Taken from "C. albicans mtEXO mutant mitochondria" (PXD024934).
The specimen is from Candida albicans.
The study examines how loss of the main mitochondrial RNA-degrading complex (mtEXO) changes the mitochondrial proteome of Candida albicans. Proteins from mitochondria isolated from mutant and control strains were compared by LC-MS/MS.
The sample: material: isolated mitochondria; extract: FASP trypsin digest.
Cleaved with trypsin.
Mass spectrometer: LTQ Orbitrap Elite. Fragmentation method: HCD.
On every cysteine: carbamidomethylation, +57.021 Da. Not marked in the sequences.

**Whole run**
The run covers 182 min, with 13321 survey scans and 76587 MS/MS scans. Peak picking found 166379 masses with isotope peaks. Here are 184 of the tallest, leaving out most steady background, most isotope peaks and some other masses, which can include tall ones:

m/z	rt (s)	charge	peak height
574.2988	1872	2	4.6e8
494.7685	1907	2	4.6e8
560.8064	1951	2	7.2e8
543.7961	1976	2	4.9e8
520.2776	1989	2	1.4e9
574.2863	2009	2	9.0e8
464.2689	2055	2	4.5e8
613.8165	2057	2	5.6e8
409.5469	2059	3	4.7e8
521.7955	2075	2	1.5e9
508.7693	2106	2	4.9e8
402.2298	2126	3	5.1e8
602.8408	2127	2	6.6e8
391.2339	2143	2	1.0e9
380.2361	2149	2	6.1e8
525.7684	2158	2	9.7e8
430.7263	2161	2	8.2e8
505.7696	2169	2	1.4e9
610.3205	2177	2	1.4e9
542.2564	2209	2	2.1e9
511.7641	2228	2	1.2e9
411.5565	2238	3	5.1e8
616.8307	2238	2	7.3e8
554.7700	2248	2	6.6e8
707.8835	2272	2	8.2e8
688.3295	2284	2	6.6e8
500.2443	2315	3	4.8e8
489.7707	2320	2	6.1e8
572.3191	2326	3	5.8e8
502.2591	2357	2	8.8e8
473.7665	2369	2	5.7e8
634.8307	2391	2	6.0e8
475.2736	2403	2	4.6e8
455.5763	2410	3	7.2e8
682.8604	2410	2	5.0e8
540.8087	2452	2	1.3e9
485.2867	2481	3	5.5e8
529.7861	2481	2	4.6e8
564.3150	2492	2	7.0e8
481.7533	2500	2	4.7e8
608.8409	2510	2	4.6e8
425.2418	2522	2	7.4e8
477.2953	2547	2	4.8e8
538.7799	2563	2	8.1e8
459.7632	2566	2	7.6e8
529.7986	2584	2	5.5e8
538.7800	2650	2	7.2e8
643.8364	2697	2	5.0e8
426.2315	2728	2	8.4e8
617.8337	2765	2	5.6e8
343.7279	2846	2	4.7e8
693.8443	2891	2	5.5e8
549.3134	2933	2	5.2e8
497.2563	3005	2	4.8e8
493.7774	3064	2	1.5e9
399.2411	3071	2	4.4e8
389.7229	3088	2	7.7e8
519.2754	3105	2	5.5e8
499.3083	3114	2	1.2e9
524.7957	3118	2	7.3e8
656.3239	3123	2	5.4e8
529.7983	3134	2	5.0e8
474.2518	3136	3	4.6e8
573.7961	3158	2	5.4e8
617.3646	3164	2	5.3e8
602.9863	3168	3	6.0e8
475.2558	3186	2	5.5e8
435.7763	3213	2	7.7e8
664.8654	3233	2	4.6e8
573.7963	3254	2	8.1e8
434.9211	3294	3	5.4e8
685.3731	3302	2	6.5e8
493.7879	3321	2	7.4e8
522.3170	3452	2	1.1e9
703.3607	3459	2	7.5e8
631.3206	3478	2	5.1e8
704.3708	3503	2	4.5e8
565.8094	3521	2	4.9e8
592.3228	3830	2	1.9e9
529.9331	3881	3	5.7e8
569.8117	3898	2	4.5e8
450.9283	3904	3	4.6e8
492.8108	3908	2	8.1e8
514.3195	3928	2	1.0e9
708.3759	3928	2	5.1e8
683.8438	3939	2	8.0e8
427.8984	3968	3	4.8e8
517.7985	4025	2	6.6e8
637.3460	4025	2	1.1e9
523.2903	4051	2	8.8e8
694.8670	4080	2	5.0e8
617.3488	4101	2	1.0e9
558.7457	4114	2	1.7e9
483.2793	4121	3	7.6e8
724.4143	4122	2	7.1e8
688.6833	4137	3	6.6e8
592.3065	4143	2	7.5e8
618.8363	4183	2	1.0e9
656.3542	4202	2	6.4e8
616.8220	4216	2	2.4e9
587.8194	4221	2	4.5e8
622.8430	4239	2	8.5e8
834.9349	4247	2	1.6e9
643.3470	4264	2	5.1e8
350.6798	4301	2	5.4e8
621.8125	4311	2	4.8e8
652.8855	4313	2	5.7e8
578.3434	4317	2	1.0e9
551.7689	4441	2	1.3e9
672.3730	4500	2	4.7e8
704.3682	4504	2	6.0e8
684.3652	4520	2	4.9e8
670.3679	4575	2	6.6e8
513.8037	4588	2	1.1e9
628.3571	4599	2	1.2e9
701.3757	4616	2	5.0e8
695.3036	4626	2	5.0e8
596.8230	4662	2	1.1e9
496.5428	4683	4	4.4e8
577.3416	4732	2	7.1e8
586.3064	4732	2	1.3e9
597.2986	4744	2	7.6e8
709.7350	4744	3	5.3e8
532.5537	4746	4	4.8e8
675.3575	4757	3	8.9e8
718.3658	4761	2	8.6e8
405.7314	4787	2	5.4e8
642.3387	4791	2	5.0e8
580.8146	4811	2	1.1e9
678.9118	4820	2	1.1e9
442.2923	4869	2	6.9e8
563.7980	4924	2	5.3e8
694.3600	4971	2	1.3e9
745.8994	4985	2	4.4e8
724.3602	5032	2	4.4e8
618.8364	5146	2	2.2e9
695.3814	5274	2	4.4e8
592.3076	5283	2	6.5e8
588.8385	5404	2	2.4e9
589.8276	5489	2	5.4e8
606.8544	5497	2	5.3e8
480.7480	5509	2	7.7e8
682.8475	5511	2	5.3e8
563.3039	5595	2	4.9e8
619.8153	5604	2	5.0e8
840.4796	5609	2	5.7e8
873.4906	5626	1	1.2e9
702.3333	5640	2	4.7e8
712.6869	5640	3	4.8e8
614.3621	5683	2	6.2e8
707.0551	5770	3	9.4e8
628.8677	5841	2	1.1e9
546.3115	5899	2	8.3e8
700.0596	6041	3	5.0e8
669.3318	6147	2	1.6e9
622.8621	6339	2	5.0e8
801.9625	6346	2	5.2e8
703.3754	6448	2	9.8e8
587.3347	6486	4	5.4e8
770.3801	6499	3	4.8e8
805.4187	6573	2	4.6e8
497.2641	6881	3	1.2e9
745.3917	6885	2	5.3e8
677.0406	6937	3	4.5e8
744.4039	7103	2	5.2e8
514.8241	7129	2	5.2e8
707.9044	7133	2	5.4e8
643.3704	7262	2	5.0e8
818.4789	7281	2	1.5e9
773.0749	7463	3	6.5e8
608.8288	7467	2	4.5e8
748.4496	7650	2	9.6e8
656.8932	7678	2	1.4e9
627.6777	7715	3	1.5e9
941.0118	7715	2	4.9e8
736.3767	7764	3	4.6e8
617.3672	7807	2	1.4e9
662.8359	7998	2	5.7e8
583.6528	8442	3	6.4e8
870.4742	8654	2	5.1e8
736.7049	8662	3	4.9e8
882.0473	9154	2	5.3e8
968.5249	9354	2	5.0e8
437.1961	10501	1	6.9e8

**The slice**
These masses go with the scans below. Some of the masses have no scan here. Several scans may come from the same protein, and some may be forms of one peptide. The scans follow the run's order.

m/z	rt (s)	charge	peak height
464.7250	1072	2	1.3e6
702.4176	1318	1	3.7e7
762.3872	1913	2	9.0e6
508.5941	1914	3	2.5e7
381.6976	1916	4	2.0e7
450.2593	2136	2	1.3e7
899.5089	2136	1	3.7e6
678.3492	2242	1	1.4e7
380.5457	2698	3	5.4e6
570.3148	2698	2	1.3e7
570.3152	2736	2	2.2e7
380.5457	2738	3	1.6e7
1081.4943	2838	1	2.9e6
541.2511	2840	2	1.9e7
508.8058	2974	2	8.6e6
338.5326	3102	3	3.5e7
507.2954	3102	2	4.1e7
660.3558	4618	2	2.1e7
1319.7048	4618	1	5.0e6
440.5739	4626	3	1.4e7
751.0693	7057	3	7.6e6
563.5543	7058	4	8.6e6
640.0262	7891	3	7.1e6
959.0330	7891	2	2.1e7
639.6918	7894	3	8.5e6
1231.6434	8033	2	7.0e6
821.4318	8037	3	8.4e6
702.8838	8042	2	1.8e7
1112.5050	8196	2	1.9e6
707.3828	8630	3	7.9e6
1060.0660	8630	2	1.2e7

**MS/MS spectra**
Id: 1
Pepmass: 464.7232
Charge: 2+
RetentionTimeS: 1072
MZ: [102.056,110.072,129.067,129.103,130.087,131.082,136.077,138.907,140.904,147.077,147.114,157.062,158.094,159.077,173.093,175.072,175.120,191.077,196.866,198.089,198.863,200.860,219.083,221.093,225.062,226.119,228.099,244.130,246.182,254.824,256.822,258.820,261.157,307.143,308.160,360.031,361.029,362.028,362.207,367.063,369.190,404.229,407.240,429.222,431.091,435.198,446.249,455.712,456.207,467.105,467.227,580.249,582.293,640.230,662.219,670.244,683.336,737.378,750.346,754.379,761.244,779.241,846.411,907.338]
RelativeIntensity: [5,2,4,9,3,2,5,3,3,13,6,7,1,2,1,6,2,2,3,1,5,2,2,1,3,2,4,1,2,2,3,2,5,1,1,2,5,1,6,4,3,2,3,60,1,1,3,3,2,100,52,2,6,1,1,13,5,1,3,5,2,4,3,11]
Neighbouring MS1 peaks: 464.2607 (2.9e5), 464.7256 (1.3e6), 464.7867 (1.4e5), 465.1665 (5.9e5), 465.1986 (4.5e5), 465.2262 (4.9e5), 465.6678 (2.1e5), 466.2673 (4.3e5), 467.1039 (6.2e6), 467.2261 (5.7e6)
Proposed peptide: SSATGYTNK
Estimated probability: 99%
Alternative assignments: none found
Protein: Dolichyl-diphosphooligosaccharide--protein glycosyltransferase subunit WBP1 (WBP1, A0A1D8PF22)
Identified fragments: 147.077 (a2+) | 129.103 (y1-H2O+) | 157.062 (b2-H2O+) | 175.072 (b2+) | 147.114 (y1+) | 362.207 (y3+) | 582.293 (y5+) | 754.379 (y7+) | 261.157 (y2+) | 683.336 (y6+) | 136.077 (imm Y) | 228.099 (b3-H2O+) | 130.087 (y1-NH3+) | 456.207 (prec-NH3++) | 244.130 (y2-NH3+)

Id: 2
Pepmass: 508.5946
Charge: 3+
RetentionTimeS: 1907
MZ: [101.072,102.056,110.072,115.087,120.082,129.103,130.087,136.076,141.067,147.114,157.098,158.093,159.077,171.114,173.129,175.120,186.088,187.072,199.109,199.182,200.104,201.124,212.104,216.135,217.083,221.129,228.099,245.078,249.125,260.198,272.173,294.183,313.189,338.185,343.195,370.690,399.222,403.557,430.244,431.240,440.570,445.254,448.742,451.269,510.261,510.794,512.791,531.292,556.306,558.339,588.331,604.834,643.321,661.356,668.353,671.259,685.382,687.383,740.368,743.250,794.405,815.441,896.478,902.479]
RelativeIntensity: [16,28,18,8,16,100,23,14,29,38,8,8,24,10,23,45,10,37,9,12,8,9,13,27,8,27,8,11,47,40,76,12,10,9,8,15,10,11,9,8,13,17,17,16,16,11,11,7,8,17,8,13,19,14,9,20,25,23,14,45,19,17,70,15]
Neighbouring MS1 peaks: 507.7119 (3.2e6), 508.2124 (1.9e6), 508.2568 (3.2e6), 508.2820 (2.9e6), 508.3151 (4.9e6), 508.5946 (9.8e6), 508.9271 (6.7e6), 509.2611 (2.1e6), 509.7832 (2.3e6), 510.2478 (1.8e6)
Proposed peptide: ADEPSKPNPHLYR
Estimated probability: 99%
Alternative assignments: none found
Protein: Dolichyl-diphosphooligosaccharide--protein glycosyltransferase subunit WBP1 (WBP1, A0A1D8PF22)
Identified fragments: 896.478 (y7+) | 175.120 (y1+) | 187.072 (b2+) | 102.056 (imm E) | 685.382 (y5+) | 159.077 (a2+) | 110.072 (imm H) | 448.742 (y7++) | 451.269 (y3+) | 136.076 (imm Y) | 604.834 (y10++) | 403.557 (y10+++) | 512.791 (y8++) | 313.189 (int(PSK)) | 668.353 (y5-NH3+) | 338.185 (y2+) | 588.331 (y4+) | 556.306 (y9++) | 158.093 (y1-NH3+) | 343.195 (y5++)
Likely co-fragmented peptide: LSQEIQAAR, 2+, precursor 508.28. Ions: 201.124 (b2+) | 445.254 (y4+) | 558.339 (y5+) | 687.383 (y6+) | 815.441 (y7+) | 902.479 (y8+)

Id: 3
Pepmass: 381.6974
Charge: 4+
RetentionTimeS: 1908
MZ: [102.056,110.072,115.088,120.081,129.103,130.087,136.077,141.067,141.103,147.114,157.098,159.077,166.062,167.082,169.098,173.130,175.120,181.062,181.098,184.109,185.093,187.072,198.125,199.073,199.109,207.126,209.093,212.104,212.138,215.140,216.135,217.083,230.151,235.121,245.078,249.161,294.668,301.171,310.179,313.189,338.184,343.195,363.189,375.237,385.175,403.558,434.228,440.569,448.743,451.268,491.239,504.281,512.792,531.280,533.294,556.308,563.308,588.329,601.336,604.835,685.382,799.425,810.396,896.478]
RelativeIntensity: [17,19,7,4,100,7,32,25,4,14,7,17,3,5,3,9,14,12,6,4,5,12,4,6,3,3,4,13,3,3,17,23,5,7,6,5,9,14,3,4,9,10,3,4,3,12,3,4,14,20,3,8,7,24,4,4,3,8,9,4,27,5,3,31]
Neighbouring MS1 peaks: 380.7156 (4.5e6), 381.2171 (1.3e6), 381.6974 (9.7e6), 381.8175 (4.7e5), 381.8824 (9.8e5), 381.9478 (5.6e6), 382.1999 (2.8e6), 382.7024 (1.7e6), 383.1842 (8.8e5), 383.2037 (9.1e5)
Same neutral mass as scan 2, in a different charge state and at about the same time. Shared peaks include that scan's y5+, y5++, y7+, y7++, y8++, y9++, y10++ and y10+++.
Proposed peptide: ADEPSKPNPHLYR
Estimated probability: 99%
Alternative assignments: none found
Protein: Dolichyl-diphosphooligosaccharide--protein glycosyltransferase subunit WBP1 (WBP1, A0A1D8PF22)
Identified fragments: 136.077 (imm Y) | 896.478 (y7+) | 685.382 (y5+) | 451.268 (y3+) | 110.072 (imm H) | 159.077 (a2+) | 102.056 (imm E) | 448.743 (y7++) | 175.120 (y1+) | 187.072 (b2+) | 403.558 (y10+++) | 343.195 (y5++) | 294.668 (y4++) | 338.184 (y2+) | 504.281 (y8-NH3++) | 588.329 (y4+) | 512.792 (y8++) | 799.425 (y6+) | 556.308 (y9++) | 604.835 (y10++) | 313.189 (int(PSK))

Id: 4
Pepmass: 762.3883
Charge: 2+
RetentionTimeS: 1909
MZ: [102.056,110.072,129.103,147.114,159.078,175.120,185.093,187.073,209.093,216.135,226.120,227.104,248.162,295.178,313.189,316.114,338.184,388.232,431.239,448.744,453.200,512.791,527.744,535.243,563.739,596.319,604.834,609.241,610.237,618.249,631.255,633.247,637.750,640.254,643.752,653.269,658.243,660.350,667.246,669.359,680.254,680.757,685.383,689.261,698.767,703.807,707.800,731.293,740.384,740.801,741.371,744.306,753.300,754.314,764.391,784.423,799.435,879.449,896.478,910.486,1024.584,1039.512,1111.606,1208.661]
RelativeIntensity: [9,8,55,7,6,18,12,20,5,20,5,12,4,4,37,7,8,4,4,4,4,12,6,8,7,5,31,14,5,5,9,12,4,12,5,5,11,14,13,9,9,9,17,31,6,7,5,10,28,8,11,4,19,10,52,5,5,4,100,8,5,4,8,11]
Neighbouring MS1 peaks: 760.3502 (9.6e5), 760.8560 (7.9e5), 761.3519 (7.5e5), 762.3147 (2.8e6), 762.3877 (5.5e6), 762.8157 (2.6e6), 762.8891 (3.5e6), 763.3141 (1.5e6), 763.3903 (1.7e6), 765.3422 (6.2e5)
Same neutral mass as scan 2, in a different charge state and at about the same time. The peaks in common include scan 2's b2+, y1+, y2+, y5+, y7+, y7++, y8++ and y10++.
Proposed peptide: ADEPSKPNPHLYR
Estimated probability: 99%
Alternative assignments: none found
Protein: Dolichyl-diphosphooligosaccharide--protein glycosyltransferase subunit WBP1 (WBP1, A0A1D8PF22)
Identified fragments: 896.478 (y7+) | 313.189 (int(PSK)) | 604.834 (y10++) | 187.073 (b2+) | 175.120 (y1+) | 685.383 (y5+) | 660.350 (y11-H2O++) | 512.791 (y8++) | 1208.661 (y10+) | 669.359 (y11++) | 102.056 (imm E) | 110.072 (imm H) | 338.184 (y2+) | 1111.606 (y9+) | 316.114 (b3+) | 159.078 (a2+) | 1024.584 (y8+) | 596.319 (y10-NH3++) | 879.449 (y7-NH3+) | 448.744 (y7++) | 295.178 (int(PSK-H2O))

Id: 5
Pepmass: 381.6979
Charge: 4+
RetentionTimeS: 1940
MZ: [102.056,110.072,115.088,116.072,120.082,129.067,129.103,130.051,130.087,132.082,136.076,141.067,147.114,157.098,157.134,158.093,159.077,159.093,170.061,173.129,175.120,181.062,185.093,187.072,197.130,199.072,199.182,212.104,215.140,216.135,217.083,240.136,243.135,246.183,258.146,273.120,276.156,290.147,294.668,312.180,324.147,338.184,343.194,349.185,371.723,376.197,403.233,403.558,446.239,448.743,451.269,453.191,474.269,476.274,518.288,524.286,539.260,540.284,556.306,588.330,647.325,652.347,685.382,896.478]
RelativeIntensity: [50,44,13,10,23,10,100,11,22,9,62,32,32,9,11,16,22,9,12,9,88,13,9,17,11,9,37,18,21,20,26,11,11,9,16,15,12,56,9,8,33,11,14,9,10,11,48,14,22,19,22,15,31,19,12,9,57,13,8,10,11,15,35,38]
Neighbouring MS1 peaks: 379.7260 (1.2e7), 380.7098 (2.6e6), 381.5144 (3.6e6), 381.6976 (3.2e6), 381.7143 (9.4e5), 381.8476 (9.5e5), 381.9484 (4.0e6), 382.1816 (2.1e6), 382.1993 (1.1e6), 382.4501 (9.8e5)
Same neutral mass as scan 4, at another charge. Shared peaks include scan 4's b2+, y1+, y2+, y5+, y7+ and y7++.
Proposed peptide: ADEPSKPNPHLYR
Estimated probability: 99%
Alternative assignments: none found
Protein: Dolichyl-diphosphooligosaccharide--protein glycosyltransferase subunit WBP1 (WBP1, A0A1D8PF22)
Identified fragments: 175.120 (y1+) | 136.076 (imm Y) | 102.056 (imm E) | 110.072 (imm H) | 896.478 (y7+) | 685.382 (y5+) | 159.077 (a2+) | 451.269 (y3+) | 448.743 (y7++) | 187.072 (b2+) | 158.093 (y1-NH3+) | 403.558 (y10+++) | 343.194 (y5++) | 338.184 (y2+) | 588.330 (y4+) | 294.668 (y4++) | 524.286 (int(PSKPN)) | 556.306 (y9++)

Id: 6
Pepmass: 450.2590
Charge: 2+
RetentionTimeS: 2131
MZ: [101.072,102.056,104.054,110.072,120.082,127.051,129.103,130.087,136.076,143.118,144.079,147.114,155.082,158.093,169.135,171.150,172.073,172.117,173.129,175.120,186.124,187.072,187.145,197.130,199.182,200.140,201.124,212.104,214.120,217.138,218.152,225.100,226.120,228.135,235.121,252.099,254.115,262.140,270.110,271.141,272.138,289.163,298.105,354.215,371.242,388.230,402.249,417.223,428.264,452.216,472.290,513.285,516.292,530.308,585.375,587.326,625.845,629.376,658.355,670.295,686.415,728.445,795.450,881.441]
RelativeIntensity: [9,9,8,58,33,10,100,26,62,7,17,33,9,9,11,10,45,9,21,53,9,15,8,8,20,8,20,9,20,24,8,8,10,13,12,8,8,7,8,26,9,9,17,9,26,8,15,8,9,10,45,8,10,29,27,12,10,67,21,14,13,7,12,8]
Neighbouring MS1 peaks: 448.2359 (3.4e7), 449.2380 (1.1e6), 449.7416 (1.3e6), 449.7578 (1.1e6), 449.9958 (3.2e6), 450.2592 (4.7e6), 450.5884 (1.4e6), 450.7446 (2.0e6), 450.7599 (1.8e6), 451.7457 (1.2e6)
Proposed peptide: NGVVQLNR
Estimated probability: 99%
Alternative assignments: none found
Protein: Dolichyl-diphosphooligosaccharide--protein glycosyltransferase subunit WBP1 (WBP1, A0A1D8PF22)
Identified fragments: 629.376 (y5+) | 175.120 (y1+) | 172.073 (b2+) | 530.308 (y4+) | 271.141 (b3+) | 144.079 (a2+) | 402.249 (y3+) | 101.072 (imm Q) | 158.093 (y1-NH3+) | 272.138 (y2-NH3+) | 289.163 (y2+) | 513.285 (y4-NH3+) | 254.115 (b3-NH3+) | 728.445 (y6+)

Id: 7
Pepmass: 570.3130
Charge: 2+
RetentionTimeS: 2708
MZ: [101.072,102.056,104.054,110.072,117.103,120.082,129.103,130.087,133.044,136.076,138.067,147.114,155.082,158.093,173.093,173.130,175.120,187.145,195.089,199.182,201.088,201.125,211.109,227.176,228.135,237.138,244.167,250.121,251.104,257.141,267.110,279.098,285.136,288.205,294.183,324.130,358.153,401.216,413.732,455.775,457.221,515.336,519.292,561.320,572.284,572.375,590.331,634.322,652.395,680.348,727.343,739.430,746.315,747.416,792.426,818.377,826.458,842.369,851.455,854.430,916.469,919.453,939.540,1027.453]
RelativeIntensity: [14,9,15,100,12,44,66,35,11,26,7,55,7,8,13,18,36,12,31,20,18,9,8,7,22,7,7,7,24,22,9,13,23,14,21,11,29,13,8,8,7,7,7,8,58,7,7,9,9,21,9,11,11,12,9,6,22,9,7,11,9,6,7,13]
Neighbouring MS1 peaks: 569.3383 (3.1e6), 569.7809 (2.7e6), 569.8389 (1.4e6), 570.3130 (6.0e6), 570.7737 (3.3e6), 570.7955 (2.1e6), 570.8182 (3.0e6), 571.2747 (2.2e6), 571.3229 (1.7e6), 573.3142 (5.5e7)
Proposed peptide: EALSSHNLLR
Estimated probability: 99%
Alternative assignments: none found
Protein: Dolichyl-diphosphooligosaccharide--protein glycosyltransferase subunit WBP1 (WBP1, A0A1D8PF22)
Identified fragments: 110.072 (imm H) | 175.120 (y1+) | 826.458 (y7+) | 201.088 (b2+) | 288.205 (y2+) | 173.093 (a2+) | 739.430 (y6+) | 652.395 (y5+) | 102.056 (a1+) | 158.093 (y1-NH3+) | 413.732 (y7++) | 939.540 (y8+) | 515.336 (y4+)

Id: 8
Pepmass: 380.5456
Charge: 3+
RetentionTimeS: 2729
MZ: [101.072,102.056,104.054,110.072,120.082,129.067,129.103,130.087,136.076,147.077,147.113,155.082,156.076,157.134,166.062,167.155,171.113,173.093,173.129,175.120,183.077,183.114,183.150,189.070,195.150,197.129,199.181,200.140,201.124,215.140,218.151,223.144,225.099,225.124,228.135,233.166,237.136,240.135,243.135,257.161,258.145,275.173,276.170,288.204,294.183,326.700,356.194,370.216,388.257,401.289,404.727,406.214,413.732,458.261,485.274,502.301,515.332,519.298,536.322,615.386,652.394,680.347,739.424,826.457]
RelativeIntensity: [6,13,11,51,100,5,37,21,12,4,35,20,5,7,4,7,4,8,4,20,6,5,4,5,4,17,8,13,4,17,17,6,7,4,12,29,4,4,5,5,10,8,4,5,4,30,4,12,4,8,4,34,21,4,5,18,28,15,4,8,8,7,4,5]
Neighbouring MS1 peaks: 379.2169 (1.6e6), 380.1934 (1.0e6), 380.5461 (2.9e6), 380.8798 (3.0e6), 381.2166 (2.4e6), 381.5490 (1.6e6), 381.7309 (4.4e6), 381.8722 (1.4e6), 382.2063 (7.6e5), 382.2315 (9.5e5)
The same neutral mass as scan 7, at another charge and at about the same time. Recurring here: scan 7's y1+, y2+, y4+, y5+, y6+, y7+ and y7++.
Proposed peptide: EALSSHNLLR
Estimated probability: 99%
Alternative assignments: none found
Protein: Dolichyl-diphosphooligosaccharide--protein glycosyltransferase subunit WBP1 (WBP1, A0A1D8PF22)
Identified fragments: 110.072 (imm H) | 326.700 (y5++) | 515.332 (y4+) | 413.732 (y7++) | 175.120 (y1+) | 102.056 (a1+) | 370.216 (y6++) | 652.394 (y5+) | 401.289 (y3+) | 173.093 (a2+) | 183.077 (b2-H2O+) | 826.457 (y7+) | 288.204 (y2+) | 739.424 (y6+) | 404.727 (y7-H2O++)

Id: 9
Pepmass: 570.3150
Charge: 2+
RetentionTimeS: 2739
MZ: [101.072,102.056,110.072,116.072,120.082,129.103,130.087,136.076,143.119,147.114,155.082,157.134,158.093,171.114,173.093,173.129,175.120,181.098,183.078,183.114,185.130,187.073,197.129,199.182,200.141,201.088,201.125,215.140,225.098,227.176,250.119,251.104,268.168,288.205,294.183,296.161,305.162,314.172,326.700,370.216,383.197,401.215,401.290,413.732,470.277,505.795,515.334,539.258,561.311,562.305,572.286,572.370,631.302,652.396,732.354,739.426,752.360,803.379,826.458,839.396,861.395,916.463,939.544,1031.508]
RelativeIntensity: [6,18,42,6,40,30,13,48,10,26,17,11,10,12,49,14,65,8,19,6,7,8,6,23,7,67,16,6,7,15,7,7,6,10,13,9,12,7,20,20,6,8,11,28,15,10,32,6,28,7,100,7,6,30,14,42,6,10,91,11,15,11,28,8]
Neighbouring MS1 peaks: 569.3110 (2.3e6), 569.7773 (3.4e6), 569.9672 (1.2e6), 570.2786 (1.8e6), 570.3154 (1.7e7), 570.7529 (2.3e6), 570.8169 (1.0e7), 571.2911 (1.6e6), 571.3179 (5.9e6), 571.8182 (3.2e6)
The same neutral mass as scan 8, in a different charge state and at about the same time. Recurring here: scan 8's y3+, y4+, y5+, y5++, y6+, y6++, y7+ and y7++.
Proposed peptide: EALSSHNLLR
Estimated probability: 99%
Alternative assignments: none found
Protein: Dolichyl-diphosphooligosaccharide--protein glycosyltransferase subunit WBP1 (WBP1, A0A1D8PF22)
Identified fragments: 826.458 (y7+) | 201.088 (b2+) | 175.120 (y1+) | 173.093 (a2+) | 110.072 (imm H) | 739.426 (y6+) | 515.334 (y4+) | 652.396 (y5+) | 561.311 (prec-H2O++) | 413.732 (y7++) | 939.544 (y8+) | 199.182 (int(LL-CO)) | 370.216 (y6++) | 326.700 (y5++) | 183.078 (b2-H2O+) | 102.056 (a1+) | 201.125 (int(LS)) | 470.277 (y8++) | 227.176 (int(LL)) | 173.129 (int(LS-CO)) | 157.134 (int(AL-CO)) | 401.290 (y3+) | 505.795 (y9++) | 288.205 (y2+) | 158.093 (y1-NH3+) | 296.161 (b3-H2O+) | 185.130 (int(AL)) | 225.098 (int(SH)) | 314.172 (b3+) | 383.197 (b4-H2O+) | 183.114 (int(LS-H2O))

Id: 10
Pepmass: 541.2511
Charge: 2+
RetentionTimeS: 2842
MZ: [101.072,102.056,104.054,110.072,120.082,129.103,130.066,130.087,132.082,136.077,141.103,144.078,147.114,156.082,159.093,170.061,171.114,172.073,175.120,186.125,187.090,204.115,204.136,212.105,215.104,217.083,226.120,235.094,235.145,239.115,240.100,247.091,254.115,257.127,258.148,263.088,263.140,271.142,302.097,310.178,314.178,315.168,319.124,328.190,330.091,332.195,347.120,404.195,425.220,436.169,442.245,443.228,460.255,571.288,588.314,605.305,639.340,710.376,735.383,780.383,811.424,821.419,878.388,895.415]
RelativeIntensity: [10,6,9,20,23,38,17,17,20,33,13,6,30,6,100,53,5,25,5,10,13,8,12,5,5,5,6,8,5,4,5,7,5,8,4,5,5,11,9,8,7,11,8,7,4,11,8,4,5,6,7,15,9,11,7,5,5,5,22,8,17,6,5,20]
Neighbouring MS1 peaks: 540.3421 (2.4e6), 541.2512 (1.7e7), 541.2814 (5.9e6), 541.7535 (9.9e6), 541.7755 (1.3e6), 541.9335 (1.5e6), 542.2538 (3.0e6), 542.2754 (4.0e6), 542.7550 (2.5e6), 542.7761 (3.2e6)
Proposed peptide: WCFQQQGK
Estimated probability: 99%
Alternative assignments: none found
Protein: Dolichyl-diphosphooligosaccharide--protein glycosyltransferase subunit WBP1 (WBP1, A0A1D8PF22)
Identified fragments: 159.093 (imm W) | 129.103 (y1-H2O+) | 147.114 (y1+) | 120.082 (imm F) | 735.383 (y6+) | 895.415 (y7+) | 130.087 (y1-NH3+) | 443.228 (y4-NH3+) | 204.136 (y2+) | 332.195 (y3+) | 571.288 (y5-NH3+) | 315.168 (y3-NH3+) | 101.072 (imm Q) | 186.125 (y2-H2O+) | 460.255 (y4+) | 347.120 (b2+) | 319.124 (a2+) | 588.314 (y5+) | 442.245 (y4-H2O+) | 436.169 (int(CFQ)) | 878.388 (y7-NH3+) | 404.195 (int(FQQ))
Likely co-fragmented peptide: NGVTASELYK, 2+, precursor 541.28. Ions: 172.073 (b2+) | 271.142 (b3+) | 310.178 (y2+) | 639.340 (y5+) | 710.376 (y6+) | 811.424 (y7+)

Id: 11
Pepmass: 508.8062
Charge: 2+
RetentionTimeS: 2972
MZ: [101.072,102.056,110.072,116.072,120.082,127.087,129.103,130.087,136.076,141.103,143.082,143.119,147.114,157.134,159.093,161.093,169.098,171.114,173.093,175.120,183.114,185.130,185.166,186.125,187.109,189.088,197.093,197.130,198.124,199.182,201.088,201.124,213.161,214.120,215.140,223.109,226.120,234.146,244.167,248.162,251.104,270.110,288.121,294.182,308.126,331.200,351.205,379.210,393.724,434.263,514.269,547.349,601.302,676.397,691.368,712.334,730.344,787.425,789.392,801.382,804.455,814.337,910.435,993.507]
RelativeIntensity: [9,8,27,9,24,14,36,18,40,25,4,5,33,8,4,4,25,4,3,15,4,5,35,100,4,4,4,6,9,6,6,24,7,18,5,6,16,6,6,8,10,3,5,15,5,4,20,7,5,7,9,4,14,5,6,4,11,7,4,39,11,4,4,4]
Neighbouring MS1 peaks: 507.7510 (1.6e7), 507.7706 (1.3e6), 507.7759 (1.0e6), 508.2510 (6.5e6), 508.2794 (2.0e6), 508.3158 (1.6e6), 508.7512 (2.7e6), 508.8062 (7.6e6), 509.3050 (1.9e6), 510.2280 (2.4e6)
Proposed peptide: LVQELSVTK
Estimated probability: 99%
Alternative assignments: none found
Protein: Dolichyl-diphosphooligosaccharide--protein glycosyltransferase subunit WBP1 (WBP1, A0A1D8PF22)
Identified fragments: 129.103 (y1-H2O+) | 185.166 (a2+) | 147.114 (y1+) | 130.087 (y1-NH3+) | 804.455 (y7+) | 101.072 (imm Q) | 248.162 (y2+) | 102.056 (imm E) | 787.425 (y7-NH3+) | 434.263 (y4+) | 213.161 (b2+) | 676.397 (y6+) | 393.724 (y7-H2O++) | 547.349 (y5+)
Likely co-fragmented peptide: NVAESYGFK, 2+, precursor 507.75. Ions: 214.120 (b2+) | 294.182 (y2+) | 351.205 (y3+) | 514.269 (y4+) | 601.302 (y5+) | 730.344 (y6+) | 801.382 (y7+)

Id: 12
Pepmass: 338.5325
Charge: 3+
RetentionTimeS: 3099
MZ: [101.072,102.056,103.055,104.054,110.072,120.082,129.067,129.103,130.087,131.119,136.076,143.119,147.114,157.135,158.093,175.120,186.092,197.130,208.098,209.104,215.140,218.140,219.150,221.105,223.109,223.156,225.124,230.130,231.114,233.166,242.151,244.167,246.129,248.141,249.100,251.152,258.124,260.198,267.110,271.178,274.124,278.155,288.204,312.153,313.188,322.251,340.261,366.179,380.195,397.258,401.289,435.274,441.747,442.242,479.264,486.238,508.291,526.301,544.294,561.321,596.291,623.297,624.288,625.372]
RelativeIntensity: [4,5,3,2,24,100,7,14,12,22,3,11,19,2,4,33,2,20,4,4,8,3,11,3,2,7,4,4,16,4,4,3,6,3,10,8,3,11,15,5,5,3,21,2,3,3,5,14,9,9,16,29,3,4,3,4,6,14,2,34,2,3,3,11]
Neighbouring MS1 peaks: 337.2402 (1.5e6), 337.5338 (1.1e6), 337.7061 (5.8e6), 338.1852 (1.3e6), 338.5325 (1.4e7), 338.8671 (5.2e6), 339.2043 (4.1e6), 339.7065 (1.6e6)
Proposed peptide: LQFVEHIK
Estimated probability: 99%
Alternative assignments: none found
Protein: Dolichyl-diphosphooligosaccharide--protein glycosyltransferase subunit WBP1 (WBP1, A0A1D8PF22)
Identified fragments: 120.082 (imm F) | 110.072 (imm H) | 147.114 (y1+) | 366.179 (int(VEH)) | 526.301 (y4+) | 129.103 (y1-H2O+) | 130.087 (y1-NH3+) | 625.372 (y5+) | 260.198 (y2+) | 397.258 (y3+) | 380.195 (int(EHI)) | 508.291 (y4-H2O+) | 102.056 (imm E) | 225.124 (b2-NH3+) | 242.151 (b2+) | 101.072 (imm Q) | 442.242 (y7-NH3++) | 441.747 (y7-H2O++) | 479.264 (int(VEHI)) | 313.188 (y5++)

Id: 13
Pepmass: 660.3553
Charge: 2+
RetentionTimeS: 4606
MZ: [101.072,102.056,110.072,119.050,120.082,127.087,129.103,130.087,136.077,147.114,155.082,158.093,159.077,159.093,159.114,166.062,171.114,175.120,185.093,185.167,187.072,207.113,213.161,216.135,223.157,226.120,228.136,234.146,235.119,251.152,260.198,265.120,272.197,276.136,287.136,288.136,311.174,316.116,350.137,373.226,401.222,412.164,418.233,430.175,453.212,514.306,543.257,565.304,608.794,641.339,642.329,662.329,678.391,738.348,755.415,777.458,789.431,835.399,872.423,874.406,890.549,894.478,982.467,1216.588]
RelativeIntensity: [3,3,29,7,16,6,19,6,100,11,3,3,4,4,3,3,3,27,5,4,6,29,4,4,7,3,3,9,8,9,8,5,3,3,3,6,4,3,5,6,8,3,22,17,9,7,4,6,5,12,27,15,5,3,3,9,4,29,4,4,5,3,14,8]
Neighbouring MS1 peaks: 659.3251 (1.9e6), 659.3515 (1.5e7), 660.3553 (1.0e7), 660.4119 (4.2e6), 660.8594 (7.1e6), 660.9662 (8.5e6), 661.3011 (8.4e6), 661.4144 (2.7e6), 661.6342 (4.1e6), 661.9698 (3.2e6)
Proposed peptide: YEHLVLFPSSK
Estimated probability: 99%
Alternative assignments: none found
Protein: Dolichyl-diphosphooligosaccharide--protein glycosyltransferase subunit WBP1 (WBP1, A0A1D8PF22)
Identified fragments: 136.077 (imm Y) | 110.072 (imm H) | 642.329 (b5+) | 418.233 (y4+) | 129.103 (y1-H2O+) | 430.175 (b3+) | 120.082 (imm F) | 147.114 (y1+) | 234.146 (y2+) | 251.152 (int(HL)) | 777.458 (y7+) | 514.306 (y9++) | 223.157 (int(HL-CO)) | 565.304 (y5+) | 130.087 (y1-NH3+) | 678.391 (y6+) | 265.120 (a2+) | 185.093 (int(PS)) | 890.549 (y8+) | 185.167 (int(LV-CO)) | 543.257 (b4+) | 213.161 (int(LV)) | 216.135 (y2-H2O+) | 755.415 (b6+) | 102.056 (imm E) | 412.164 (b3-H2O+)
Likely co-fragmented peptide: YADAETNPHFPGIDYDR, 3+, precursor 660.97. Ions: 175.120 (y1+) | 350.137 (b3+) | 453.212 (y3+) | 738.348 (y6+) | 835.399 (y7+) | 982.467 (y8+) | 1216.588 (y10+)

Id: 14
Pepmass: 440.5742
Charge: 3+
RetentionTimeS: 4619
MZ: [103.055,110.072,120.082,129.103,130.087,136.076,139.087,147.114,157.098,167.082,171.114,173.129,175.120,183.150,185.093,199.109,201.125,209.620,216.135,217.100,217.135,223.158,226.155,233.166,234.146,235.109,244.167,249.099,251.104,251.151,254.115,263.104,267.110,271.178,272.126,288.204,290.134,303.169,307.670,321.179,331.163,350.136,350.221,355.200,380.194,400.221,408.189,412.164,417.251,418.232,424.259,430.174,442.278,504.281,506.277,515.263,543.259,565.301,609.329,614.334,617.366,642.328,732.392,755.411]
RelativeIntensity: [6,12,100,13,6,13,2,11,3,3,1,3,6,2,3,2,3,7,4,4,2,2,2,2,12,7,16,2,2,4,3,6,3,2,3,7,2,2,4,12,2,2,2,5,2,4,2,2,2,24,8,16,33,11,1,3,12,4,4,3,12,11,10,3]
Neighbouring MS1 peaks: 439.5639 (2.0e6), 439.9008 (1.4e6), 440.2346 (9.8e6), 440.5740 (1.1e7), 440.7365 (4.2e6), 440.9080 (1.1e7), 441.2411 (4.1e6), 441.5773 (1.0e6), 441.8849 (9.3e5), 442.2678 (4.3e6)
Same neutral mass as scan 13, at another charge and at about the same time. The peaks in common include that scan's b3+, b4+, b5+, b6+, y1+, y2+, y4+ and y5+.
Proposed peptide: YEHLVLFPSSK
Estimated probability: 99%
Alternative assignments: none found
Protein: Dolichyl-diphosphooligosaccharide--protein glycosyltransferase subunit WBP1 (WBP1, A0A1D8PF22)
Identified fragments: 120.082 (imm F) | 418.232 (y4+) | 430.174 (b3+) | 129.103 (y1-H2O+) | 136.076 (imm Y) | 543.259 (b4+) | 234.146 (y2+) | 110.072 (imm H) | 321.179 (y3+) | 147.114 (y1+) | 642.328 (b5+) | 209.620 (y4++) | 130.087 (y1-NH3+) | 251.151 (int(HL)) | 565.301 (y5+) | 216.135 (y2-H2O+) | 400.221 (y4-H2O+) | 755.411 (b6+) | 254.115 (int(PSS-H2O)) | 185.093 (int(PS)) | 267.110 (int(EH)) | 515.263 (a4+) | 157.098 (int(PS-CO)) | 167.082 (int(PS-H2O)) | 614.334 (a5+) | 272.126 (int(PSS)) | 380.194 (int(EHL)) | 303.169 (y3-H2O+) | 350.221 (int(HLV)) | 249.099 (int(EH-H2O)) | 223.158 (int(HL-CO)) | 412.164 (b3-H2O+)

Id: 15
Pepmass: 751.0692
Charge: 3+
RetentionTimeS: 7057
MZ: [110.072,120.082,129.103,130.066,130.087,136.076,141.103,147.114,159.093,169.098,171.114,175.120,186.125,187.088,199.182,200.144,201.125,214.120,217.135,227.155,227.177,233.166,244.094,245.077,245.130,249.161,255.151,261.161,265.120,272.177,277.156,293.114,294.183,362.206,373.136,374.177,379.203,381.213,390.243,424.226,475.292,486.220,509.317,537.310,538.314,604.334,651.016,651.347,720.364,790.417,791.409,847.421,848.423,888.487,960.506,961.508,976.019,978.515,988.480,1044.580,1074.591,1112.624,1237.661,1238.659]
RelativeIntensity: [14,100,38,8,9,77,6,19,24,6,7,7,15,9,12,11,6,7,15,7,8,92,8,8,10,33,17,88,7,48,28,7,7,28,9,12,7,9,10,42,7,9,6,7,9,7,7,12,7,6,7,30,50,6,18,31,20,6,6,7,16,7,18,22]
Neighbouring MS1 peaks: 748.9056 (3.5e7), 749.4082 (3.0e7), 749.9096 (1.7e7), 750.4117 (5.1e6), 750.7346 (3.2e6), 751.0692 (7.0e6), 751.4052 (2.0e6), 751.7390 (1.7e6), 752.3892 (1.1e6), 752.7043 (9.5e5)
Proposed peptide: WIPFEVKDEKDQLQLSFK selected as M+1
Estimated probability: 90%
Alternative assignments: none found
Protein: Dolichyl-diphosphooligosaccharide--protein glycosyltransferase subunit WBP1 (WBP1, A0A1D8PF22)
Identified fragments: 120.082 (imm F) | 272.177 (a2+) | 129.103 (y1-H2O+) | 961.508 (y8-NH3+) | 277.156 (y2-NH3+) | 159.093 (imm W) | 976.019 (y16++) | 147.114 (y1+) | 651.347 (y16+++ M+1) | 130.087 (y1-NH3+) | 381.213 (y3+) | 651.016 (y16+++) | 294.183 (y2+)

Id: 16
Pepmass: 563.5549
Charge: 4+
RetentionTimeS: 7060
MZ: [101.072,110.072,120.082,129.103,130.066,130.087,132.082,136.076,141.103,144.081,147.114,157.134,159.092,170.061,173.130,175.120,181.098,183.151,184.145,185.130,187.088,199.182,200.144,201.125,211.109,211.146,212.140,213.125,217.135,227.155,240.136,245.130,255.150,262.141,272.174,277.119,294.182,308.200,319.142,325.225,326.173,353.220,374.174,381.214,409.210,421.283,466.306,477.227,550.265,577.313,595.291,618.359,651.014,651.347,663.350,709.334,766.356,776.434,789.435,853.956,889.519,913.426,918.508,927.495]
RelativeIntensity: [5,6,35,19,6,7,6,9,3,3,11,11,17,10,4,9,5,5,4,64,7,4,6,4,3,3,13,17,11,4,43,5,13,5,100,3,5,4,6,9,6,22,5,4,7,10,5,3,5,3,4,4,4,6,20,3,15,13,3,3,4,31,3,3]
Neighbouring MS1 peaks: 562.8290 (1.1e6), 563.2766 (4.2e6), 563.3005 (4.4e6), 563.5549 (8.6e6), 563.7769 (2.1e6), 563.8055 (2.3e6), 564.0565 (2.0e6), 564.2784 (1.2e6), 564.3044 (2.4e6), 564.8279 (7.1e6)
Proposed peptide: WIPFEVKDEKDQLQLSFK selected as M+1
Estimated probability: 90%
Alternative assignments: none found
Protein: Dolichyl-diphosphooligosaccharide--protein glycosyltransferase subunit WBP1 (WBP1, A0A1D8PF22)
Identified fragments: 272.174 (a2+) | 120.082 (imm F) | 129.103 (y1-H2O+) | 159.092 (imm W) | 147.114 (y1+) | 130.087 (y1-NH3+) | 651.347 (y16+++ M+1) | 101.072 (imm Q) | 294.182 (y2+) | 374.174 (int(PFE)) | 651.014 (y16+++) | 381.214 (y3+) | 927.495 (y15++) | 853.956 (y14++) | 789.435 (y13++)

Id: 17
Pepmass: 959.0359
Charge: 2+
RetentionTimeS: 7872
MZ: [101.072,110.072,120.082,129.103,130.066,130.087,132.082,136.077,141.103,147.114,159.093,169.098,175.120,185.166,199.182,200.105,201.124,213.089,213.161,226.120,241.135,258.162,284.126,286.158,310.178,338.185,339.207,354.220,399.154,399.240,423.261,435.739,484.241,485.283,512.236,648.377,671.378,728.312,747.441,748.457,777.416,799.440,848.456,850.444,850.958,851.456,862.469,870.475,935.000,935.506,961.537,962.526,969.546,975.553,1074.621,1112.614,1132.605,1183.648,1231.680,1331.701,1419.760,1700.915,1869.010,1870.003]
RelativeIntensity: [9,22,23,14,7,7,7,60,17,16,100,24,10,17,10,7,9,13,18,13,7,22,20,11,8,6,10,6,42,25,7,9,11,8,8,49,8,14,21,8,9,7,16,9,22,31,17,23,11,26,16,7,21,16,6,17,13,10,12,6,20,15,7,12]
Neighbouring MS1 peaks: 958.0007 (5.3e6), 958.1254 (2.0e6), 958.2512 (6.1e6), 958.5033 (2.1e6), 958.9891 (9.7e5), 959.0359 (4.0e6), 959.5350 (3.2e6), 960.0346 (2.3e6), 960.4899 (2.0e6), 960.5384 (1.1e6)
Proposed peptide: LVWVGSNSLLAEPQLYK
Estimated probability: 99%
Alternative assignments: none found
Protein: Dolichyl-diphosphooligosaccharide--protein glycosyltransferase subunit WBP1 (WBP1, A0A1D8PF22)
Identified fragments: 159.093 (imm W) | 136.077 (imm Y) | 648.377 (y5+) | 399.240 (b3+) | 1419.760 (y13+) | 213.161 (b2+) | 185.166 (a2+) | 961.537 (y8+) | 147.114 (y1+) | 848.456 (y7+) | 129.103 (y1-H2O+) | 339.207 (int(PQL)) | 101.072 (imm Q) | 777.416 (y6+) | 310.178 (y2+) | 130.087 (y1-NH3+) | 423.261 (y3+) | 1074.621 (y9+)

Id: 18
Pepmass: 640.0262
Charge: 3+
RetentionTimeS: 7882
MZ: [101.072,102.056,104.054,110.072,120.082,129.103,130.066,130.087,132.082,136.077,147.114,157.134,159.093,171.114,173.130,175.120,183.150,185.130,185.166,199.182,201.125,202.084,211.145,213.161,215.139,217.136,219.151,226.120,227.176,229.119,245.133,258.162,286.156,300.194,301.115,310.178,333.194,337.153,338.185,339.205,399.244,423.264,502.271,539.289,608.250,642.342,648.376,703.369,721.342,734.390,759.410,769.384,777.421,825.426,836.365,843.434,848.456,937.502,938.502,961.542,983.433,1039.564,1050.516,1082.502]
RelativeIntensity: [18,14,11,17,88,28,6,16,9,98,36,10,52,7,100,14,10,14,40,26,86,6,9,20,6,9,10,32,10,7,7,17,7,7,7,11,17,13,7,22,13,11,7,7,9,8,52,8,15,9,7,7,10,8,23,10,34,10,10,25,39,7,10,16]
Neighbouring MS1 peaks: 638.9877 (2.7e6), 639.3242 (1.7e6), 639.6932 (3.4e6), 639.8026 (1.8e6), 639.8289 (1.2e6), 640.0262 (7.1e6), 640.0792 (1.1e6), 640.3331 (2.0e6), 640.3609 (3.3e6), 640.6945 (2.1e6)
Proposed peptide: LVWVGSNSLLAEPQLYK selected as M+1
Estimated probability: 99%
Alternative assignments: none found
Protein: Dolichyl-diphosphooligosaccharide--protein glycosyltransferase subunit WBP1 (WBP1, A0A1D8PF22)
Identified fragments: 136.077 (imm Y) | 159.093 (imm W) | 648.376 (y5+) | 185.166 (a2+) | 147.114 (y1+) | 848.456 (y7+) | 129.103 (y1-H2O+) | 961.542 (y8+) | 339.205 (int(PQL)) | 213.161 (b2+) | 101.072 (imm Q) | 130.087 (y1-NH3+) | 102.056 (imm E) | 399.244 (b3+) | 310.178 (y2+) | 423.264 (y3+) | 777.421 (y6+) | 843.434 (b8+) | 825.426 (b8-H2O+) | 502.271 (int(PQLY)) | 759.410 (y6-H2O+)

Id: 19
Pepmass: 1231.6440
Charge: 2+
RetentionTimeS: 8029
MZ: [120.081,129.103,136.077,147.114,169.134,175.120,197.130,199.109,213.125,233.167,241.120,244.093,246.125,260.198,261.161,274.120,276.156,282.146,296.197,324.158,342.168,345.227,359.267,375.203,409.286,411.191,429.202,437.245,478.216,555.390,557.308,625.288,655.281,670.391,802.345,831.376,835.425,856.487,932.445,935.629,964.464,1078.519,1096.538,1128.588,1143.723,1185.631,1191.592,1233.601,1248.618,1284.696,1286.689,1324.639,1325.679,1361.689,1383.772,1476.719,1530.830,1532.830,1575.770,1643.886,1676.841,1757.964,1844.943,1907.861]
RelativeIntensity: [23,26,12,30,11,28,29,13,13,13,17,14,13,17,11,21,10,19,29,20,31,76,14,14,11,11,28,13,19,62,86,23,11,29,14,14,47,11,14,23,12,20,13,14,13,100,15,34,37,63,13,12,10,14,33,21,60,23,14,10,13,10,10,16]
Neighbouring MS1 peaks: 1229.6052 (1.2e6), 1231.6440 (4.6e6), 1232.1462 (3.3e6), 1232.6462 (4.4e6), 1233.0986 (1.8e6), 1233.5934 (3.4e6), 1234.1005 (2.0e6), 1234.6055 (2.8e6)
Proposed peptide: FINENSNIFVVGGSQSVLPDGLR
Estimated probability: 99%
Alternative assignments: none found
Protein: Dolichyl-diphosphooligosaccharide--protein glycosyltransferase subunit WBP1 (WBP1, A0A1D8PF22)
Identified fragments: 1185.631 (y12+) | 557.308 (y5+) | 345.227 (y3+) | 1284.696 (y13+) | 1530.830 (y15+) | 1383.772 (y14+) | 670.391 (y6+) | 175.120 (y1+) | 120.081 (imm F) | 375.203 (b3+) | 244.093 (int(NE)) | 932.445 (b8+) | 1128.588 (y11+) | 802.345 (b7-NH3+) | 233.167 (a2+) | 856.487 (y8+) | 261.161 (b2+) | 1757.964 (y17+)

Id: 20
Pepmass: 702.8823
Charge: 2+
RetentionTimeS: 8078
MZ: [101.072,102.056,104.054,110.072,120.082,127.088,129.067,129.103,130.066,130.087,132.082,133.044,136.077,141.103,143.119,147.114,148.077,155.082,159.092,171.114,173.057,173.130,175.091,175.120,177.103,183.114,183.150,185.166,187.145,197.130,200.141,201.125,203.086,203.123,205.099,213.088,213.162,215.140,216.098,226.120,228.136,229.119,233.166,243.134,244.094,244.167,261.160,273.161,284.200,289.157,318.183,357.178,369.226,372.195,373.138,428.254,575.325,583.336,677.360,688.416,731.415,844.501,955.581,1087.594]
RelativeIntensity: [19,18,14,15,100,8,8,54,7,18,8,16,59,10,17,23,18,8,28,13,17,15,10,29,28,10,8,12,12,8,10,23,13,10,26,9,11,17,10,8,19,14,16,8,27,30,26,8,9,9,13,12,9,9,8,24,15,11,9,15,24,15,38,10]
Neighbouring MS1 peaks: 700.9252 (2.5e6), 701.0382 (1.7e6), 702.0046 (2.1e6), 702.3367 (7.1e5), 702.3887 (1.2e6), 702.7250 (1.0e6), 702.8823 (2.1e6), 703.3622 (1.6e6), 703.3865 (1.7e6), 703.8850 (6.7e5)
Proposed peptide: GFLNELGVFPSPK
Estimated probability: 99%
Alternative assignments: none found
Protein: Dolichyl-diphosphooligosaccharide--protein glycosyltransferase subunit WBP1 (WBP1, A0A1D8PF22)
Identified fragments: 120.082 (imm F) | 129.103 (y1-H2O+) | 244.167 (y2+) | 177.103 (a2+) | 205.099 (b2+) | 428.254 (y4+) | 731.415 (y7+) | 147.114 (y1+) | 102.056 (imm E) | 130.087 (y1-NH3+) | 844.501 (y8+) | 575.325 (y5+) | 318.183 (b3+) | 357.178 (int(LNE)) | 1087.594 (y10+)

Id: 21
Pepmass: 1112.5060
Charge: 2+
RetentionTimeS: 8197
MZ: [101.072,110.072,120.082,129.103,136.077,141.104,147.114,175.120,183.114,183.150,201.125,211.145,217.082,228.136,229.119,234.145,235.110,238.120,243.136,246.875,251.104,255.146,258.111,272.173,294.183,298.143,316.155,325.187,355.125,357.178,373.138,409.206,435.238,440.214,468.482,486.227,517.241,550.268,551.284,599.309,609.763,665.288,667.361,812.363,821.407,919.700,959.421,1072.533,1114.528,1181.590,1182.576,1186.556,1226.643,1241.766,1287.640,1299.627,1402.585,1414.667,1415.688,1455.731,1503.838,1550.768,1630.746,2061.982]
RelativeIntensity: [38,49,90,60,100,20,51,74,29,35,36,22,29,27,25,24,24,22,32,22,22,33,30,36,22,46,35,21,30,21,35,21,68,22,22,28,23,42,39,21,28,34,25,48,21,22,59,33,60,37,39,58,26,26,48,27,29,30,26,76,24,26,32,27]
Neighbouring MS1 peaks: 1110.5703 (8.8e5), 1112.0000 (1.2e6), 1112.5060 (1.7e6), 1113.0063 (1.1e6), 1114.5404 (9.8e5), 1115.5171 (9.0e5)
Proposed peptide: ISDYNSEDINLFFDDYPR selected as M+1
Estimated probability: 98%
Alternative assignments: none found
Protein: Dolichyl-diphosphooligosaccharide--protein glycosyltransferase subunit WBP1 (WBP1, A0A1D8PF22)
Identified fragments: 136.077 (imm Y) | 120.082 (imm F) | 175.120 (y1+) | 435.238 (y3+) | 959.421 (y7+) | 1186.556 (y9+) | 812.363 (y6+) | 298.143 (b3-H2O+) | 550.268 (y4+) | 272.173 (y2+) | 201.125 (b2+) | 316.155 (b3+) | 665.288 (y5+) | 1072.533 (y8+) | 255.146 (y2-NH3+) | 1630.746 (y13+) | 1414.667 (y11+) | 183.114 (b2-H2O+) | 1299.627 (y10+)

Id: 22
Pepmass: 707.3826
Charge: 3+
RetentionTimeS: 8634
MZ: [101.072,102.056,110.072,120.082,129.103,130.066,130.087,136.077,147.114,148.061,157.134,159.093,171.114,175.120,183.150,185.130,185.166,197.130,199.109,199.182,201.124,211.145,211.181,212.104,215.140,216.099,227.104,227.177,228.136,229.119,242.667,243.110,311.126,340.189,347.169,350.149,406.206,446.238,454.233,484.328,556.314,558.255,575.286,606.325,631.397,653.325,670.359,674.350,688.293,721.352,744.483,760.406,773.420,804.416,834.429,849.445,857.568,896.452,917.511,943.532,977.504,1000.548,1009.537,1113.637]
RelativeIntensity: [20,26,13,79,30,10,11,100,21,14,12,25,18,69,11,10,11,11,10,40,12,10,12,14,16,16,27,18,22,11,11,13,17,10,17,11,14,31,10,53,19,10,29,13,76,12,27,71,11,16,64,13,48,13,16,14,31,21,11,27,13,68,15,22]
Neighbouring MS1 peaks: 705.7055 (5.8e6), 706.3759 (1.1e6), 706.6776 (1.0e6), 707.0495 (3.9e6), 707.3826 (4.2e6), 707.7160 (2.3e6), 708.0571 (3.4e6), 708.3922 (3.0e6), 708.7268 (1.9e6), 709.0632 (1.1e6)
Proposed peptide: YDGNAALISNNELIFPIVR selected as M+1
Estimated probability: 85%
Alternative assignments: none found
Protein: Dolichyl-diphosphooligosaccharide--protein glycosyltransferase subunit WBP1 (WBP1, A0A1D8PF22)
Identified fragments: 136.077 (imm Y) | 120.082 (imm F) | 631.397 (y5+) | 175.120 (y1+) | 744.483 (y6+) | 484.328 (y4+) | 857.568 (y7+) | 102.056 (imm E) | 243.110 (int(GNA)) | 688.293 (b7-NH3+) | 242.667 (y4++)

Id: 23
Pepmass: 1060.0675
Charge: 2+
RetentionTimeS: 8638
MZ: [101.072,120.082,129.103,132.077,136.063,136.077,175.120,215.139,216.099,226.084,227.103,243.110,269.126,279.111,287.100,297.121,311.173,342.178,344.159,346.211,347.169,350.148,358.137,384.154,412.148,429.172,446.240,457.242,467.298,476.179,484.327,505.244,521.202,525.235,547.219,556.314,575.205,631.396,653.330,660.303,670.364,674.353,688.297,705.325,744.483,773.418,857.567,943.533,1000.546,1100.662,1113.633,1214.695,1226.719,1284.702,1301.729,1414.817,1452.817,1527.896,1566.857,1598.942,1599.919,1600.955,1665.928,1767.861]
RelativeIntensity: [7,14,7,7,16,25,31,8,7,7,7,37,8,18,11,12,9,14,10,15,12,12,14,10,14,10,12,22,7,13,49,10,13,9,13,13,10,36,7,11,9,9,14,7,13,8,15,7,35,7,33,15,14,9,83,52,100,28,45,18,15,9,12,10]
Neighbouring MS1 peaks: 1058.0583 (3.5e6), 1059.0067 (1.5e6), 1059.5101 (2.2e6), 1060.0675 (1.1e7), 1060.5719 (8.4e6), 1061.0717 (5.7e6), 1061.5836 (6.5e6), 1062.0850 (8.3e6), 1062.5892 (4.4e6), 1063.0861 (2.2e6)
Proposed peptide: YDGNAALISNNELIFPIVR
Estimated probability: 99%
Alternative assignments: none found
Protein: Dolichyl-diphosphooligosaccharide--protein glycosyltransferase subunit WBP1 (WBP1, A0A1D8PF22)
Identified fragments: 1301.729 (y11+) | 1414.817 (y12+) | 484.327 (y4+) | 243.110 (int(GNA)) | 631.396 (y5+) | 175.120 (y1+) | 1527.896 (y13+) | 136.077 (imm Y) | 1598.942 (y14+) | 1214.695 (y10+) | 857.567 (y7+) | 688.297 (b7-NH3+) | 120.082 (imm F) | 358.137 (int(NNE)) | 744.483 (y6+) | 521.202 (b5+) | 287.100 (int(DGN)) | 1284.702 (y11-NH3+) | 467.298 (y4-NH3+) | 1100.662 (y9+) | 705.325 (b7+)

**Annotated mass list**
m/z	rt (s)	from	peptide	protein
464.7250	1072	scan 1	SSATGYTNK	WBP1
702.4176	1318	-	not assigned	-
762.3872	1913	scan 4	ADEPSKPNPHLYR	WBP1
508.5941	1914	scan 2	ADEPSKPNPHLYR	WBP1
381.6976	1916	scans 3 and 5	ADEPSKPNPHLYR	WBP1
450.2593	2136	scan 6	NGVVQLNR	WBP1
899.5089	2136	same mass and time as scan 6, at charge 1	NGVVQLNR	WBP1
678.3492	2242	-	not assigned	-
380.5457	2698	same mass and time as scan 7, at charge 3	EALSSHNLLR	WBP1
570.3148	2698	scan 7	EALSSHNLLR	WBP1
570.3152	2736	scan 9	EALSSHNLLR	WBP1
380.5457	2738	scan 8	EALSSHNLLR	WBP1
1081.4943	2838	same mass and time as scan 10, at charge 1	WCFQQQGK	WBP1
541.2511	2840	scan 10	WCFQQQGK	WBP1
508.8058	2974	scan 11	LVQELSVTK	WBP1
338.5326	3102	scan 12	LQFVEHIK	WBP1
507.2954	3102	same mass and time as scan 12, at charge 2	LQFVEHIK	WBP1
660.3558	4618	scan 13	YEHLVLFPSSK	WBP1
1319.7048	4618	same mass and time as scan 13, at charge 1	YEHLVLFPSSK	WBP1
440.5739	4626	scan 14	YEHLVLFPSSK	WBP1
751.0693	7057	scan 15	WIPFEVKDEKDQLQLSFK selected as M+1	WBP1
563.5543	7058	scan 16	WIPFEVKDEKDQLQLSFK selected as M+1	WBP1
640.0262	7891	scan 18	LVWVGSNSLLAEPQLYK selected as M+1	WBP1
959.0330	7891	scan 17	LVWVGSNSLLAEPQLYK	WBP1
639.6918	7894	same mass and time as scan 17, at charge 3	LVWVGSNSLLAEPQLYK	WBP1
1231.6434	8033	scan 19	FINENSNIFVVGGSQSVLPDGLR	WBP1
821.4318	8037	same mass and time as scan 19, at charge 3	FINENSNIFVVGGSQSVLPDGLR	WBP1
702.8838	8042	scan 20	GFLNELGVFPSPK	WBP1
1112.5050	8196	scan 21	ISDYNSEDINLFFDDYPR selected as M+1	WBP1
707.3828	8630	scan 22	YDGNAALISNNELIFPIVR selected as M+1	WBP1
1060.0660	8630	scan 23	YDGNAALISNNELIFPIVR	WBP1

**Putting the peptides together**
- Scans 1, 2, 3, 4, 5, 6, 7, 8, 9, 10, 11, 12, 13, 14, 15, 16, 17, 18, 19, 20, 21, 22 and 23: 14 peptides of Dolichyl-diphosphooligosaccharide--protein glycosyltransferase subunit WBP1 (WBP1, A0A1D8PF22). These scans cover residues 63-91, 98-143, 155-162, 171-207, 238-262, 265-285 and 304-321 of its 437 residues.